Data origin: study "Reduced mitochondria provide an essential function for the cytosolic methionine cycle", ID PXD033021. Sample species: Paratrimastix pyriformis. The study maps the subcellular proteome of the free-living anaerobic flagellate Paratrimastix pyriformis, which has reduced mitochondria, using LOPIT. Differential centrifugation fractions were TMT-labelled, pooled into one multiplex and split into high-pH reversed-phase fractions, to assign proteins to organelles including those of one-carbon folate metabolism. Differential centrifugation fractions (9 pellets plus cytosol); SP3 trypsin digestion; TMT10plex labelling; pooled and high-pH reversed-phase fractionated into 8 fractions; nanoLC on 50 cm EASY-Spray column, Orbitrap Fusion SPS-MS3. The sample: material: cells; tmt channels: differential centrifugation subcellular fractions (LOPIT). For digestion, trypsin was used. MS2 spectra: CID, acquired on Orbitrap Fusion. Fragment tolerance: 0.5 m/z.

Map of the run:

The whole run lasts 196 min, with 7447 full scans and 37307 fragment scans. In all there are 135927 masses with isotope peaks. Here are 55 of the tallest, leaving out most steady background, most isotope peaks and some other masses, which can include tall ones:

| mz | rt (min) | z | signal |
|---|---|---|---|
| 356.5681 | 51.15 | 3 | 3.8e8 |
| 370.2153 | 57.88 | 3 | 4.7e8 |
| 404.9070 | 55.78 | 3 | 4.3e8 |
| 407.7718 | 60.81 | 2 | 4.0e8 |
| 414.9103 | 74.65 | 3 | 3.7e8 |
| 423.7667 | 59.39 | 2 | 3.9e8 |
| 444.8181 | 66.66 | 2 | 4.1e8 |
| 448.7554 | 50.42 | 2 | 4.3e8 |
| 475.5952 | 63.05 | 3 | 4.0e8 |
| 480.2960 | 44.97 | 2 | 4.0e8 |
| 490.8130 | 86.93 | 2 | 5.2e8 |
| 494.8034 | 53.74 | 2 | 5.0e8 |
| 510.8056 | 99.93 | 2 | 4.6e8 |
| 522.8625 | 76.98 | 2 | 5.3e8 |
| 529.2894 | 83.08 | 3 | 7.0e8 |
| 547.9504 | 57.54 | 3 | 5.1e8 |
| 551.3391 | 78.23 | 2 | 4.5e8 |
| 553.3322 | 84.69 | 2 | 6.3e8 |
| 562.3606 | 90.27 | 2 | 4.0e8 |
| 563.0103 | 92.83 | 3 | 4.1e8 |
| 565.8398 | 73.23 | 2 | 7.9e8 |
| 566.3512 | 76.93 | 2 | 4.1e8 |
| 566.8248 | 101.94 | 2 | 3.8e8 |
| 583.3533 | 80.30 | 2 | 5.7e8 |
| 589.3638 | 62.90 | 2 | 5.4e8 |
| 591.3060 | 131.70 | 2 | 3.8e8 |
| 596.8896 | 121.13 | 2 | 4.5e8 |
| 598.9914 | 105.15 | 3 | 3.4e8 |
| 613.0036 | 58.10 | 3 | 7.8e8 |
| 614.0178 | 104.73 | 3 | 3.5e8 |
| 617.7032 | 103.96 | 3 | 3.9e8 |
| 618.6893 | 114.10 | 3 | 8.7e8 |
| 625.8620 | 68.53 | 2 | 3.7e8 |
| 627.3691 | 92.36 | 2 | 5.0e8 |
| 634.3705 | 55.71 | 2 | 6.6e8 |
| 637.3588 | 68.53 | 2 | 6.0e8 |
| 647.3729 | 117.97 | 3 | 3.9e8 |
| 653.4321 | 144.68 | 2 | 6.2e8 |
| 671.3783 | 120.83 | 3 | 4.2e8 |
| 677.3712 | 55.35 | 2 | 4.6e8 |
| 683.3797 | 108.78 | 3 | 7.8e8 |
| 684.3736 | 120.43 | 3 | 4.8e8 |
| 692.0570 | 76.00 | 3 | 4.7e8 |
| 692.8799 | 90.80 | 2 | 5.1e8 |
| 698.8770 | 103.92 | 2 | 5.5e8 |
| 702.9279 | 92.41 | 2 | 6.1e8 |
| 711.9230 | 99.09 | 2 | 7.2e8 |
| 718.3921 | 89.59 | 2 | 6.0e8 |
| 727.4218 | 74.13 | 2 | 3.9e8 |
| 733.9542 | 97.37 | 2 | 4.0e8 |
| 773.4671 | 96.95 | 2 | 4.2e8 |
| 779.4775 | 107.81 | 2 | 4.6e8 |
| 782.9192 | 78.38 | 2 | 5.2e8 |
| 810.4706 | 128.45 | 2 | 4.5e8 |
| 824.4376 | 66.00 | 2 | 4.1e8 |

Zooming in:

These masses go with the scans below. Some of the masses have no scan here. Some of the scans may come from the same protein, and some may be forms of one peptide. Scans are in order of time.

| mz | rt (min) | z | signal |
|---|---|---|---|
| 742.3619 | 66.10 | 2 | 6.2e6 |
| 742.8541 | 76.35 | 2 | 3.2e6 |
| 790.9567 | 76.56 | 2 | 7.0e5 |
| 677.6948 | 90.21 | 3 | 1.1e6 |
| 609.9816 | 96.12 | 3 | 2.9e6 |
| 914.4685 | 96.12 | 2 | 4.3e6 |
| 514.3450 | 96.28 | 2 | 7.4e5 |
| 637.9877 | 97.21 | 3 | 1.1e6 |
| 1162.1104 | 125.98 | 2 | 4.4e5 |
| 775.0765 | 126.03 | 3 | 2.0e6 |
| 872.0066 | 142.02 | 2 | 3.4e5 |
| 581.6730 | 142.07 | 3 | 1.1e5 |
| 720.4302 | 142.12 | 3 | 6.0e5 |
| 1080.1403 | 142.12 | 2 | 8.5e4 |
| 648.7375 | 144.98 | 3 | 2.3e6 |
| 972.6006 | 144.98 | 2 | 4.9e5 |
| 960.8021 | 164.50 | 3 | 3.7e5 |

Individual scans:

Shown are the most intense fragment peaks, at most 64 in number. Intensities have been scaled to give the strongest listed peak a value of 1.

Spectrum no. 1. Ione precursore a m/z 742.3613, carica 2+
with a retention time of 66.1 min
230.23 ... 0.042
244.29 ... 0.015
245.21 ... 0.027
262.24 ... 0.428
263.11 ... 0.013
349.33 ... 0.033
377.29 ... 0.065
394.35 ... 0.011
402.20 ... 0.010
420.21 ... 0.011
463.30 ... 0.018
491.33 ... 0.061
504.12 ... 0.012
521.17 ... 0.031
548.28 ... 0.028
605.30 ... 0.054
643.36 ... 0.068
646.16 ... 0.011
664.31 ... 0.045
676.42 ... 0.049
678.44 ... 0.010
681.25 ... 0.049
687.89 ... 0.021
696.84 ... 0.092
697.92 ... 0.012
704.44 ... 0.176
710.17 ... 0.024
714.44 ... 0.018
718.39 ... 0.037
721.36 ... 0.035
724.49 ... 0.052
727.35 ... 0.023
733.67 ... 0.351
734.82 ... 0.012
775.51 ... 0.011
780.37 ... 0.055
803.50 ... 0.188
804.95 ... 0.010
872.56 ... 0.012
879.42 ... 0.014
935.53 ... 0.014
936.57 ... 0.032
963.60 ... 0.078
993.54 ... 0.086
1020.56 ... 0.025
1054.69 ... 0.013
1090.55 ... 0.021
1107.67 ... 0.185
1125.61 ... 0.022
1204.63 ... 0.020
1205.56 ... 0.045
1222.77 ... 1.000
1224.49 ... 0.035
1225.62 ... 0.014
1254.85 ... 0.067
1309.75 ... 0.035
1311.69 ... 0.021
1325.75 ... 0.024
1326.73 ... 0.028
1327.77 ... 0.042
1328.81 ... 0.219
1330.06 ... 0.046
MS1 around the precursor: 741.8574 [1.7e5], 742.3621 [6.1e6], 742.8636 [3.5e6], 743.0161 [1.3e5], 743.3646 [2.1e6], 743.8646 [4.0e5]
Peak identities: y2 +SR (262.24); y5 +GSD (521.17); y6 +C(+57.02) (681.25); y7 +V (780.37); y9 +GV (936.57); y10 +G (993.54); b2 +(+229.16)-FN (491.33); b3 +G (548.28); b4 +G (605.30); b5 +V (704.44); b6 +V (803.50); b7 +C(+57.02) (963.60); b8 +G (1020.56); b10 +SD (1222.77); b11 +S (1309.75); y2-NH3 (245.21); y6-NH3 (664.31); b10-H2O (1204.63); b10-NH3 (1205.56); a1 (349.33); a5 (676.42); b9 or y11 (1107.67); precursor-H2O^2+ (733.67)
ID: (+229.16)-FNGGVVC(+57.02)GSDSR
Probability correct: 99%
Close rivals: none
From: proteasome endopeptidase complex (PAPYR_6527, A0ABQ8UHD8)

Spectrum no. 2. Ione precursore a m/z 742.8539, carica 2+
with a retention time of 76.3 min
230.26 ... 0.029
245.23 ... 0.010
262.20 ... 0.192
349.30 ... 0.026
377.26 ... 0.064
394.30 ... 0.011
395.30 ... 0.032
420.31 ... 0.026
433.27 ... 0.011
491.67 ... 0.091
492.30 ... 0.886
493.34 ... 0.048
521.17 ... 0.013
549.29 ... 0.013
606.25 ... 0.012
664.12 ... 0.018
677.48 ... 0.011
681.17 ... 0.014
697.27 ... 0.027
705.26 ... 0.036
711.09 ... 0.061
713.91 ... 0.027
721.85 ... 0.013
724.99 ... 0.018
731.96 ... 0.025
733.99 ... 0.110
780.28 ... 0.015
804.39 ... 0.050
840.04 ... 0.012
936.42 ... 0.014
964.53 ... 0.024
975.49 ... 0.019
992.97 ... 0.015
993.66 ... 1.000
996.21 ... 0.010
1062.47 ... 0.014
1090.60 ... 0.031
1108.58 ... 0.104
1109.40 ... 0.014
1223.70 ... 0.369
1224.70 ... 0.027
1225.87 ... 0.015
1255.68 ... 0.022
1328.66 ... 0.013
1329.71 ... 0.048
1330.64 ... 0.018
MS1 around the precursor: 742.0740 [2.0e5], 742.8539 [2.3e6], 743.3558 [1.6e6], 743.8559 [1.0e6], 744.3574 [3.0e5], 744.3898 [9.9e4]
Peak identities: y2 +SR (262.20); y10 (993.66); b2 +(+229.16)-FN(+0.98) (492.30); b3 +G (549.29); b6 +GVV (804.39); b7 +C(+57.02) (964.53); b10 +GSD (1223.70); y10-H2O (975.49); a1 (349.30); b9 or y11 (1108.58); precursor-H2O^2+ (733.99); b2 iso1 (493.34); b10 iso1 (1224.70)
ID: (+229.16)-FN(+0.98)GGVVC(+57.02)GSDSR
Probability correct: 99%
Close rivals: none
From: proteasome endopeptidase complex (PAPYR_6527, A0ABQ8UHD8)

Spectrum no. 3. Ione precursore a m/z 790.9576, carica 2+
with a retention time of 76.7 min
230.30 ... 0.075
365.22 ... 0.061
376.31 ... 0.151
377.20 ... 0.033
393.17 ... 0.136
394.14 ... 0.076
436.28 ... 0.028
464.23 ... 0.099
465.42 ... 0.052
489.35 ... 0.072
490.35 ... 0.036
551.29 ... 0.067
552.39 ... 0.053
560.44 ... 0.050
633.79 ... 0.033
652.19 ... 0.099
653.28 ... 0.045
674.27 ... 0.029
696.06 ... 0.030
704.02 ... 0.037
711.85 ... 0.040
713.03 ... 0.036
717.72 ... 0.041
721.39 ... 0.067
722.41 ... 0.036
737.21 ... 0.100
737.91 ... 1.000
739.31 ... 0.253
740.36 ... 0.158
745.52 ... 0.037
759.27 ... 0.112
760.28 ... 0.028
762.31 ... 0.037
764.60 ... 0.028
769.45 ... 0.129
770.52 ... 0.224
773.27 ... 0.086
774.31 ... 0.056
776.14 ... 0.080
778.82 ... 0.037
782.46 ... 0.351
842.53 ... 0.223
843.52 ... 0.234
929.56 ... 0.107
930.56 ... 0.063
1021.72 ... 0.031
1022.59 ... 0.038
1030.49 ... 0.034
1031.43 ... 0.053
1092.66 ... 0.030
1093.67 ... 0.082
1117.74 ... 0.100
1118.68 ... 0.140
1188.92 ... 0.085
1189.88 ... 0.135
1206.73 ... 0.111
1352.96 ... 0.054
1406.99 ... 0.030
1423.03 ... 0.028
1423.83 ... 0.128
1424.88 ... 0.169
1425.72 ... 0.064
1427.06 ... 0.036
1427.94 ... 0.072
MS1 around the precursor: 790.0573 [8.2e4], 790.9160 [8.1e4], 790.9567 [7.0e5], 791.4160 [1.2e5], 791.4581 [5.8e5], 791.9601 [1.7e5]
Peak identities: y1 +K(+229.16) (376.31); y2 +L (489.35); y3 +A (560.44); y4 +N (674.27); y5 +A (745.52); y6 +P (842.53); y7 +S (929.56); y8 +T (1030.49); y9 +S (1117.74); b1 +(+229.16)-Y (393.17); b2 +A (464.23); b3 +S (551.29); b4 +T (652.19); b5 +S (739.31); b9 (1092.66); b5-H2O (721.39); a1 (365.22); a2 (436.28); y1 iso1 (377.20); b4 iso1 (653.28); b5-H2O iso1 (722.41); b5 iso1 (740.36); y7 iso1 (930.56)
ID: (+229.16)-YASTSPANALK(+229.16)
Probability correct: 99%
Close rivals: none
From: CULlin protein 1 (PAPYR_9949, A0ABQ8U736)

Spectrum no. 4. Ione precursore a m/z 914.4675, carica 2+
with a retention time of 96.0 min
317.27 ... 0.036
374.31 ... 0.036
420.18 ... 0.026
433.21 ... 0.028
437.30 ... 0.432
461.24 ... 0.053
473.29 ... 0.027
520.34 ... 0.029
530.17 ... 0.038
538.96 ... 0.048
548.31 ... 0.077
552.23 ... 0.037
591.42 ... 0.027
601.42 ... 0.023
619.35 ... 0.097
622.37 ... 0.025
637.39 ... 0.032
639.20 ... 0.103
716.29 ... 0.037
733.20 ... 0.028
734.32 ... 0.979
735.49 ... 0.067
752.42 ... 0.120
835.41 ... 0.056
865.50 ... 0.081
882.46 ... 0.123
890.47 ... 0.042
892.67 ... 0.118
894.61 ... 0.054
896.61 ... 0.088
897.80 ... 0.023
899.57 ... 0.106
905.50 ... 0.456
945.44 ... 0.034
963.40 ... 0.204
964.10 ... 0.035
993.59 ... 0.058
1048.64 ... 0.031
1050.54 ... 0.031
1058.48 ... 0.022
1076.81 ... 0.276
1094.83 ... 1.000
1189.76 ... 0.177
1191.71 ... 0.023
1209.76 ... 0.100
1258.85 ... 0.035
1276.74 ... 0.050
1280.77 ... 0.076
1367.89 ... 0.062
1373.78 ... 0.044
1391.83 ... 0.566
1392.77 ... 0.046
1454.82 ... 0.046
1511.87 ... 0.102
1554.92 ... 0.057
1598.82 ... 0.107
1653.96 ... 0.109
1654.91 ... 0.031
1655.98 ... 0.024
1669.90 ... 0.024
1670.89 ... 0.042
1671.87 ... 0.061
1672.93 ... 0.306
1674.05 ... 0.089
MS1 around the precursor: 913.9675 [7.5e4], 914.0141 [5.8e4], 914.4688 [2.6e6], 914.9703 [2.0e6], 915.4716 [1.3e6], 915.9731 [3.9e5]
Peak identities: y3 +YVR (437.30); y4 +D (552.23); y5 +S (639.20); y6 +L (752.42); y7 +I (865.50); y8 +Q (993.59); y9 +T (1094.83); y10 +D (1209.76); y11 +A (1280.77); y12 +S (1367.89); y13 +S (1454.82); y14 +G (1511.87); b1 +(+229.16)-S (317.27); b2 +G (374.31); b3 +S (461.24); b4 +S (548.31); b5 +A (619.35); b6 +D (734.32); b7 +T (835.41); b8 +Q (963.40); b9 +I (1076.81); b10 +L (1189.76); b11 +S (1276.74); b12 +D (1391.83); b13 +Y (1554.92); b14 +V (1653.96); y3-NH3 (420.18); y5-NH3 (622.37); y10-H2O (1191.71); b5-H2O (601.42); b6-H2O (716.29); b8-H2O (945.44); b9-H2O (1058.48); b11-H2O (1258.85); b12-H2O (1373.78); a4 (520.34); a5 (591.42); a9 (1048.64); precursor-H2O^2+ (905.50); b12 iso1 (1392.77); b14 iso1 (1654.91)
ID: (+229.16)-SGSSADTQILSDYVR
Probability correct: 99%
Close rivals: none
From: proteasome endopeptidase complex (PAPYR_6527, A0ABQ8UHD8)

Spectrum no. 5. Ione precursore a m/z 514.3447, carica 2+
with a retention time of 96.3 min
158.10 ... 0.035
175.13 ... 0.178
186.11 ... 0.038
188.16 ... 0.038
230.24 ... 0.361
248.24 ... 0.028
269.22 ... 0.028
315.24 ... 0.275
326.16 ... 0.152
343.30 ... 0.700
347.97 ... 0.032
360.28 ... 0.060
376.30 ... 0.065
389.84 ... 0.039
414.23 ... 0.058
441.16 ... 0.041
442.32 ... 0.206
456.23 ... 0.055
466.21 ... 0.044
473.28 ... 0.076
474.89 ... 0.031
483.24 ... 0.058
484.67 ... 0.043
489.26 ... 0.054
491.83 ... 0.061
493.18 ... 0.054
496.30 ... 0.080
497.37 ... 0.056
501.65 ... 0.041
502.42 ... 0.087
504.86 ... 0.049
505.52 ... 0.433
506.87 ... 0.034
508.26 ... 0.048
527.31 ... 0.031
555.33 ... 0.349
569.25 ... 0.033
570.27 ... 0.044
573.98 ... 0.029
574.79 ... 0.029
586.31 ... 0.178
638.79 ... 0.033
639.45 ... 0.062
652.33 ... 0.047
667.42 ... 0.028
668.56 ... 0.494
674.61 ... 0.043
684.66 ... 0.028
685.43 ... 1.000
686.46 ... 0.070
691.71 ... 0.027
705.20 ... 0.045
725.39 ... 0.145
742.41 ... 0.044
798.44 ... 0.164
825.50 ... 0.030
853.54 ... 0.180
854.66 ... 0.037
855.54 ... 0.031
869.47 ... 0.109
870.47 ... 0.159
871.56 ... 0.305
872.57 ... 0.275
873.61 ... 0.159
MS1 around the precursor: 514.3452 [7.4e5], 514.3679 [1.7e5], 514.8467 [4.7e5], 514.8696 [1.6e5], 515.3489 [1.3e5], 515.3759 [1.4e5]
Peak identities: y1 +R (175.13); y3 +GQ (360.28); y4 +L (473.28); y5 +L (586.31); y6 +V (685.43); b1 +(+229.16)-L (343.30); b2 +V (442.32); b3 +L (555.33); b4 +L (668.56); b5 +G (725.39); b6 +Q (853.54); y1-NH3 (158.10); y4-NH3 (456.23); y6-H2O (667.42); a1 (315.24); a2 (414.23); a3 (527.31); precursor-H2O^2+ (505.52); y6 iso1 (686.46); b6 iso1 (854.66)
ID: (+229.16)-LVLLGQR
Probability correct: 98%
Close rivals: none
From: RNA ligase, T4 RnlA family (PAPYR_1243, A0ABQ8USG6)

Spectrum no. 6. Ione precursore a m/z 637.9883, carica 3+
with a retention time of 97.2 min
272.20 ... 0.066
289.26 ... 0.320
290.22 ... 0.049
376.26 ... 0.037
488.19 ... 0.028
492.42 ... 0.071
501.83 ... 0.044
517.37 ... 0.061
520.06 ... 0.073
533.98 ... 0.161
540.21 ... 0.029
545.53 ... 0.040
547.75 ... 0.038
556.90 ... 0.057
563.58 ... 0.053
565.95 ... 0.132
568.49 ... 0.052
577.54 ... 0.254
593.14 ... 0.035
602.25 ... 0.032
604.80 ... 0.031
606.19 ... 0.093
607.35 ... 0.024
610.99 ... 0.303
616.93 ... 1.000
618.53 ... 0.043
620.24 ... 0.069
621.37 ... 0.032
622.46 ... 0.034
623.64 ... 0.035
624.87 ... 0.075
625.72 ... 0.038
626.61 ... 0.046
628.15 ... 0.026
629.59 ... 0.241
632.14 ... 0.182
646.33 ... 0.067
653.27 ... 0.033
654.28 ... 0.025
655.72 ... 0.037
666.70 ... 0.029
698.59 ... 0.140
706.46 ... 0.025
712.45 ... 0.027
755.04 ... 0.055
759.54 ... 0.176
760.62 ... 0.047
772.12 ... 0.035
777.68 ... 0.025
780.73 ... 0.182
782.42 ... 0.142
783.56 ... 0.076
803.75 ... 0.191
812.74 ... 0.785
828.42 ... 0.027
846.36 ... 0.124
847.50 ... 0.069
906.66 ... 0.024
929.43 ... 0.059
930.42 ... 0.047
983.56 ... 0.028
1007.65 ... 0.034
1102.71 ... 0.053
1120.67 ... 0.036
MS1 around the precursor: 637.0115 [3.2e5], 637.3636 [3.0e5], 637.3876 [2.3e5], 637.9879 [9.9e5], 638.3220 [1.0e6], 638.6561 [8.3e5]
Peak identities: y2 +NR (289.26); y4 +LD (517.37); y5 +E (646.33); y6 +L (759.54); y7 +S (846.36); y8 +H (983.56); y8^2+ (492.42); y9^2+ +M(+15.99) (565.95); b2 +(+229.16)-YF (540.21); b4 +LE (782.42); b5 +M(+15.99) (929.43); b6^2+ +H (533.98); b7^2+ +S (577.54); b9^2+ +LE (698.59); b10^2+ +L (755.04); b11^2+ +D (812.74); y2-NH3 (272.20); b11-H2O^2+ (803.75); precursor-H2O^3+ (632.14); b4 iso1 (783.56); y7 iso1 (847.50)
ID: (+229.16)-YFLEM(+15.99)HSLELDNR
Probability correct: 99%
Close rivals: none
From: proteasome endopeptidase complex (PAPYR_6527, A0ABQ8UHD8)

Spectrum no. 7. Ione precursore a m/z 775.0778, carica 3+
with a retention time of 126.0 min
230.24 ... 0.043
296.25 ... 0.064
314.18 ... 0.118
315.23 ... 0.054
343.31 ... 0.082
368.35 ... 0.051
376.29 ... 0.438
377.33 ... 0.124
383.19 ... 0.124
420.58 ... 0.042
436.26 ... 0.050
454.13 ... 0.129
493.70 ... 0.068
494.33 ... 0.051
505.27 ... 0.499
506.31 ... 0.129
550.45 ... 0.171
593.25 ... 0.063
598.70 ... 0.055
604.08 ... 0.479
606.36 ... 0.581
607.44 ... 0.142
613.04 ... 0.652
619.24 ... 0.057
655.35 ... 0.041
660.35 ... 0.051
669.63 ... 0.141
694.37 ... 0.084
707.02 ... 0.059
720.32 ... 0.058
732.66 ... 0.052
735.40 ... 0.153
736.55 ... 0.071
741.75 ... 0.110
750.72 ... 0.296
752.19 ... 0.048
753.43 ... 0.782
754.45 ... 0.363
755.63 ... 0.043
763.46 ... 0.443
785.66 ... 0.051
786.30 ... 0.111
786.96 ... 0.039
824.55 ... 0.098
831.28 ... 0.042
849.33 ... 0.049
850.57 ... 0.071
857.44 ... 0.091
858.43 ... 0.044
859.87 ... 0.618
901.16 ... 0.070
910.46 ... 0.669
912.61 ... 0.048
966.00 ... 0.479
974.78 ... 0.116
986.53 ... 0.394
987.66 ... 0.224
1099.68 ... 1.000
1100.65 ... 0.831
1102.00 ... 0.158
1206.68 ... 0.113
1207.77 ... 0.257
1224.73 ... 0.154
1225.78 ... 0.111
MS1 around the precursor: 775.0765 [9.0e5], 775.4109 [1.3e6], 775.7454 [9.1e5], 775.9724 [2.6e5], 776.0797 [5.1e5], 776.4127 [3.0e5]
Peak identities: y1 +K(+229.16) (376.29); y2 +E (505.27); y3 +T (606.36); y4 +F (753.43); y5 +A (824.55); y9 (1224.73); y9^2+ (613.04); y10^2+ +L (669.63); b3 +(+229.16)-SLY (593.25); b4 +T (694.37); b5 +Y (857.44); b6 +E (986.53); b7 +L (1099.68); b7^2+ (550.45); b10^2+ +PTD (707.02); b11^2+ +S (750.72); b12^2+ +A (786.30); b13^2+ +F (859.87); b15^2+ +TE (974.78); y4-H2O (735.40); y10-H2O^2+ (660.35); b13-H2O^2+ (850.57); b14-H2O^2+ (901.16); y1 iso1 (377.33); y2 iso1 (506.31); y3 iso1 (607.44); y4-H2O iso1 (736.55); y4 iso1 (754.45); b5 iso1 (858.43); b6 iso1 (987.66); b7 iso1 (1100.65); y9 iso1 (1225.78)
ID: (+229.16)-SLYTYELPTDSAFTEK(+229.16)
Probability correct: 99%
Close rivals: none
From: Glycerol-3-phosphate acyltransferase 9 (PAPYR_8610, A0ABQ8UEY5)

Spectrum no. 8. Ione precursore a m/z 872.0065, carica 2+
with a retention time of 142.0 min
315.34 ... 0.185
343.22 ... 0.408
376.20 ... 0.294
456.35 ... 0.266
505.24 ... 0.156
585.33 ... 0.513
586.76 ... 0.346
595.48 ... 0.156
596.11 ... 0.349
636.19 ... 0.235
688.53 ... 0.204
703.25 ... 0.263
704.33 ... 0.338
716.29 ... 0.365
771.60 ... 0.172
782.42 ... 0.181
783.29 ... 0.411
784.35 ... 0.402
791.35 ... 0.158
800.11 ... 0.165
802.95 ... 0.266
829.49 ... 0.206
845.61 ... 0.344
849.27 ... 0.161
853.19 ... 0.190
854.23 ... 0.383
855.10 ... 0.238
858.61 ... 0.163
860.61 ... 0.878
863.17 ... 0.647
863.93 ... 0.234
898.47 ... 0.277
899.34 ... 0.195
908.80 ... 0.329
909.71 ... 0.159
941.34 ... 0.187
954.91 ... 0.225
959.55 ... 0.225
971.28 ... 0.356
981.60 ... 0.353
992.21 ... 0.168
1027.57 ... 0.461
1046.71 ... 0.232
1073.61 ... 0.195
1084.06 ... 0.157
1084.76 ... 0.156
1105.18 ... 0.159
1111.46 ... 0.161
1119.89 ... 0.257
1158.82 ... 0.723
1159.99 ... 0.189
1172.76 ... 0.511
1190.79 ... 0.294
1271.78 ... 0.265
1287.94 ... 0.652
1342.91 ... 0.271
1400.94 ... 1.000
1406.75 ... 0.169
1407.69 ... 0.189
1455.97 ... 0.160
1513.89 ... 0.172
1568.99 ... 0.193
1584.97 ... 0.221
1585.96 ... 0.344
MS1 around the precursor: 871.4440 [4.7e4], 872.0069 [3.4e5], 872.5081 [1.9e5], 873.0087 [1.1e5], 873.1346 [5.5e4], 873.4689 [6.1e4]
Peak identities: y9 (898.47); y10 +E (1027.57); y11 +M (1158.82); y12 +E (1287.94); y13 +L (1400.94); b1 +(+229.16)-I (343.22); b2 +L (456.35); b3 +E (585.33); b4 +M (716.29); b5 +E (845.61); b6 +N (959.55); b8 +GG (1073.61); b9 +V (1172.76); b10 +V (1271.78); b11 +A (1342.91); b12 +L (1455.97); b13 +L (1568.99); a1 (315.34); a4 (688.53); precursor-H2O^2+ (863.17); y9 iso1 (899.34); y11 iso1 (1159.99)
ID: (+229.16)-ILEMENGGVVALLR
Probability correct: 99%
Close rivals: none
From: CULlin protein 1 (PAPYR_9949, A0ABQ8U736)

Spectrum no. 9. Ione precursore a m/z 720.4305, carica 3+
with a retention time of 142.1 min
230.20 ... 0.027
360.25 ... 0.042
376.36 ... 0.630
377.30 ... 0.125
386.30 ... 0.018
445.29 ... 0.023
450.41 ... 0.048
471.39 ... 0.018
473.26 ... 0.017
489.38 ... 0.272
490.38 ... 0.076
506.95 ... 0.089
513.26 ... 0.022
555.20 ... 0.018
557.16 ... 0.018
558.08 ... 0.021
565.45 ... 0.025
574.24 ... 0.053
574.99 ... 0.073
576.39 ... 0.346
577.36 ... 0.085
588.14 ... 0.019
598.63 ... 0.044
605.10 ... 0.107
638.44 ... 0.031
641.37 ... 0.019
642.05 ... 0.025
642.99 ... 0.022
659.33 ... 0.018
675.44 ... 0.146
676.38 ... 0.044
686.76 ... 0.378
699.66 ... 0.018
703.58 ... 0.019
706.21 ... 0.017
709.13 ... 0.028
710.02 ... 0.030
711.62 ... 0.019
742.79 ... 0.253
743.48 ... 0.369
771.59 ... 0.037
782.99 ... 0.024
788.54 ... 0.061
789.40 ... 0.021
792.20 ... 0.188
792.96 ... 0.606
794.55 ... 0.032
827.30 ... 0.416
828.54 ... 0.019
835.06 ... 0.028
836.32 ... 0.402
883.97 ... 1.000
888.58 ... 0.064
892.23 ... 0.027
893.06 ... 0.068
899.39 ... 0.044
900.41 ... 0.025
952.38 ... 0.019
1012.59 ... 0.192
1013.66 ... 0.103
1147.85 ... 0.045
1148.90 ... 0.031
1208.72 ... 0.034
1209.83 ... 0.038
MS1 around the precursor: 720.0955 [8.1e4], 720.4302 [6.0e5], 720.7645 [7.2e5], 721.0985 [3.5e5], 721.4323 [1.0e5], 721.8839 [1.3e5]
Peak identities: y1 +K(+229.16) (376.36); y2 +L (489.38); y3 +S (576.39); y4 +V (675.44); y5 +I (788.54); y8 +PVY (1147.85); b3 +(+229.16)-SPV (513.26); b6 +EEQ (899.39); b7 +L (1012.59); b7^2+ (506.95); b9 +PV (1208.72); b9^2+ (605.10); b10^2+ +Y (686.76); b11^2+ +I (742.79); b12^2+ +V (792.20); b13^2+ +S (836.32); y8-H2O^2+ (565.45); b13-H2O^2+ (827.30); b14-H2O^2+ (883.97); y1 iso1 (377.30); y2 iso1 (490.38); y3 iso1 (577.36); y4 iso1 (676.38); y5 iso1 (789.40); b6 iso1 (900.41); b7 iso1 (1013.66); y8 iso1 (1148.90)
ID: (+229.16)-SPVEEQLPVYIVSLK(+229.16)
Probability correct: 99%
Close rivals: none
From: ornithine decarboxylase (PAPYR_4809, A0ABQ8UNI4)

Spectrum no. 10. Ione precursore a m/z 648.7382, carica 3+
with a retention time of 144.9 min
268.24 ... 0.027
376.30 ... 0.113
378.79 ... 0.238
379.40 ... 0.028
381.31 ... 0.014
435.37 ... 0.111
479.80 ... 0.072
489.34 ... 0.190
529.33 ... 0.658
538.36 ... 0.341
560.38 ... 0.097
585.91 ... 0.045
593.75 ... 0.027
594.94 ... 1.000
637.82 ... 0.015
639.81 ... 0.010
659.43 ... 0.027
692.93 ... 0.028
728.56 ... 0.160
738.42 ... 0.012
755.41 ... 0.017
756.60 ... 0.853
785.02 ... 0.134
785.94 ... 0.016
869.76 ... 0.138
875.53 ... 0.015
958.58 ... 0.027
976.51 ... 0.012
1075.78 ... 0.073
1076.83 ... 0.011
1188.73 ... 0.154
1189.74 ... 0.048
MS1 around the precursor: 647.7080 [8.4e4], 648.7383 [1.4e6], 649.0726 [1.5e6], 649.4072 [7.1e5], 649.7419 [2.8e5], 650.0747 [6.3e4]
Peak identities: y1 +K(+229.16) (376.30); y2 +I (489.34); y3 +A (560.38); y4 +V (659.43); y5 +P (756.60); y5^2+ (378.79); y6 +I (869.76); y6^2+ (435.37); b7 (875.53); b8 +T (976.51); b9 +V (1075.78); b9^2+ (538.36); b10 +I (1188.73); b10^2+ (594.94); b12^2+ +PV (692.93); b13^2+ +A (728.56); b8-H2O (958.58); b8-H2O^2+ (479.80); b9-H2O^2+ (529.33); b10-H2O^2+ (585.91); b14^2+ or y13-H2O^2+ (785.02); b9 iso1 (1076.83); b10 iso1 (1189.74)
ID: (+229.16)-GAFELGATVIPVAIK(+229.16)
Probability correct: 99%
Close rivals: none
From: Glycerol-3-phosphate acyltransferase 9 (PAPYR_8610, A0ABQ8UEY5)

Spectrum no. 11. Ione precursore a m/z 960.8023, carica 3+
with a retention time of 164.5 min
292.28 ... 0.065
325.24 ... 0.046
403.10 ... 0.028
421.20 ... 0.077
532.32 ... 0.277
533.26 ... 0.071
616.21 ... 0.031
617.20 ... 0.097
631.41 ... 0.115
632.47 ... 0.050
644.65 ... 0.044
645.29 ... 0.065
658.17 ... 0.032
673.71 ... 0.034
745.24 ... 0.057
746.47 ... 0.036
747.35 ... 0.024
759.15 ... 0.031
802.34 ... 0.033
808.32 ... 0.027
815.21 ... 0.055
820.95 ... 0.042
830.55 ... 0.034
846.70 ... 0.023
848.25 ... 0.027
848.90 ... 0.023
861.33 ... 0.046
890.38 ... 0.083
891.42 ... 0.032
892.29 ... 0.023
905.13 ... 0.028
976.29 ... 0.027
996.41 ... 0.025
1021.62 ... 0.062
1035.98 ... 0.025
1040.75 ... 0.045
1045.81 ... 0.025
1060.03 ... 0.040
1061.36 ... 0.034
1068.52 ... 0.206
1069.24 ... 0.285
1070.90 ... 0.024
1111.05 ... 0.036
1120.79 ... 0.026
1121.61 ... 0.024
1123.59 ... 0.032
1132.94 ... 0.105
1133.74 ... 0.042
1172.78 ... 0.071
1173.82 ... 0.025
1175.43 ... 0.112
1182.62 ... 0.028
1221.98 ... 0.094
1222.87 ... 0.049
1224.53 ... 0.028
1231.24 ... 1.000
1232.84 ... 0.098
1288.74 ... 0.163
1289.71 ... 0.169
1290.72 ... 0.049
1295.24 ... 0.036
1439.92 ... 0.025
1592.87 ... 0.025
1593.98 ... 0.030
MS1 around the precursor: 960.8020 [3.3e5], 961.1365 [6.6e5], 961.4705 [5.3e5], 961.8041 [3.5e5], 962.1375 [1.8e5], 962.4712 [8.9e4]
Peak identities: y4 (532.32); y5 +V (631.41); y7 +MQ (890.38); y8 +M (1021.62); y9 +V (1120.79); y11 +PA (1288.74); y19^2+ (1068.52); y20^2+ +Q (1132.94); b3 +(+42.01)-SYQ (421.20); b5 +PV (617.20); b6 +Q (745.24); b7 +G (802.34); b11 (1289.71); b14 +MAT (1592.87); b21^2+ (1175.43); b3-H2O (403.10); y22-H2O^2+ or y22-NH3^2+ (1221.98); y4 iso1 (533.26); y5 iso1 (632.47); y7 iso1 (891.42); b11 iso1 (1290.72); b14 iso1 (1593.98)
ID: (+42.01)-SYQPVQGPQYVMATPAVMMQVPYPR
Probability correct: 99%
Close rivals: none
From: TM2 domain-containing protein (PAPYR_5577, A0ABQ8UH91)

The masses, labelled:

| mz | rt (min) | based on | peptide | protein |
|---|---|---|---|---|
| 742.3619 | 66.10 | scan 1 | (+229.16)-FNGGVVC(+57.02)GSDSR | proteasome endopeptidase complex (A0ABQ8UHD8) |
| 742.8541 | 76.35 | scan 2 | (+229.16)-FN(+0.98)GGVVC(+57.02)GSDSR | proteasome endopeptidase complex (A0ABQ8UHD8) |
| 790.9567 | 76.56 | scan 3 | (+229.16)-YASTSPANALK(+229.16) | CULlin protein 1 (A0ABQ8U736) |
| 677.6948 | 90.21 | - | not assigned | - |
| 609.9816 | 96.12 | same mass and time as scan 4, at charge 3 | (+229.16)-SGSSADTQILSDYVR | proteasome endopeptidase complex (A0ABQ8UHD8) |
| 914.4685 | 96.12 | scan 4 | (+229.16)-SGSSADTQILSDYVR | proteasome endopeptidase complex (A0ABQ8UHD8) |
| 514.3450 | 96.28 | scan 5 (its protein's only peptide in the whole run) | (+229.16)-LVLLGQR | RNA ligase, T4 RnlA family (A0ABQ8USG6) (rests on one peptide) |
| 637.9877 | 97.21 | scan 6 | (+229.16)-YFLEM(+15.99)HSLELDNR | proteasome endopeptidase complex (A0ABQ8UHD8) |
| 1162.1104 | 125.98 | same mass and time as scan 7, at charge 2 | (+229.16)-SLYTYELPTDSAFTEK(+229.16) | Glycerol-3-phosphate acyltransferase 9 (A0ABQ8UEY5) |
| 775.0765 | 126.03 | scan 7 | (+229.16)-SLYTYELPTDSAFTEK(+229.16) | Glycerol-3-phosphate acyltransferase 9 (A0ABQ8UEY5) |
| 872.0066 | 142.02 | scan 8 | (+229.16)-ILEMENGGVVALLR | CULlin protein 1 (A0ABQ8U736) |
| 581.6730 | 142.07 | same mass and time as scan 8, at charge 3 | (+229.16)-ILEMENGGVVALLR | CULlin protein 1 (A0ABQ8U736) |
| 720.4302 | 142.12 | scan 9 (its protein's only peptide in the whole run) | (+229.16)-SPVEEQLPVYIVSLK(+229.16) | ornithine decarboxylase (A0ABQ8UNI4) (rests on one peptide) |
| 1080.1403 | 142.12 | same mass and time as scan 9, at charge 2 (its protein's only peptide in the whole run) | (+229.16)-SPVEEQLPVYIVSLK(+229.16) | ornithine decarboxylase (A0ABQ8UNI4) (rests on one peptide) |
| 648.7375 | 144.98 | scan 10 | (+229.16)-GAFELGATVIPVAIK(+229.16) | Glycerol-3-phosphate acyltransferase 9 (A0ABQ8UEY5) |
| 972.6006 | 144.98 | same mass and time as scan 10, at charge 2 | (+229.16)-GAFELGATVIPVAIK(+229.16) | Glycerol-3-phosphate acyltransferase 9 (A0ABQ8UEY5) |
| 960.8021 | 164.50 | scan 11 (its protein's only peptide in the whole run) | (+42.01)-SYQPVQGPQYVMATPAVMMQVPYPR | TM2 domain-containing protein (A0ABQ8UH91) (rests on one peptide) |

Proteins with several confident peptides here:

- Scans 1, 2, 4 and 6: 3 peptides of proteasome endopeptidase complex (PAPYR_6527, A0ABQ8UHD8). These scans cover residues 32-43 and 70-97 of its 266 residues.
- Scans 3 and 8: 2 peptides of CULlin protein 1 (PAPYR_9949, A0ABQ8U736). These scans cover residues 275-288 and 501-511 of its 2142 residues.
- Scans 7 and 10: 2 peptides of Glycerol-3-phosphate acyltransferase 9 (PAPYR_8610, A0ABQ8UEY5). These scans cover residues 22-37 and 271-285 of its 591 residues.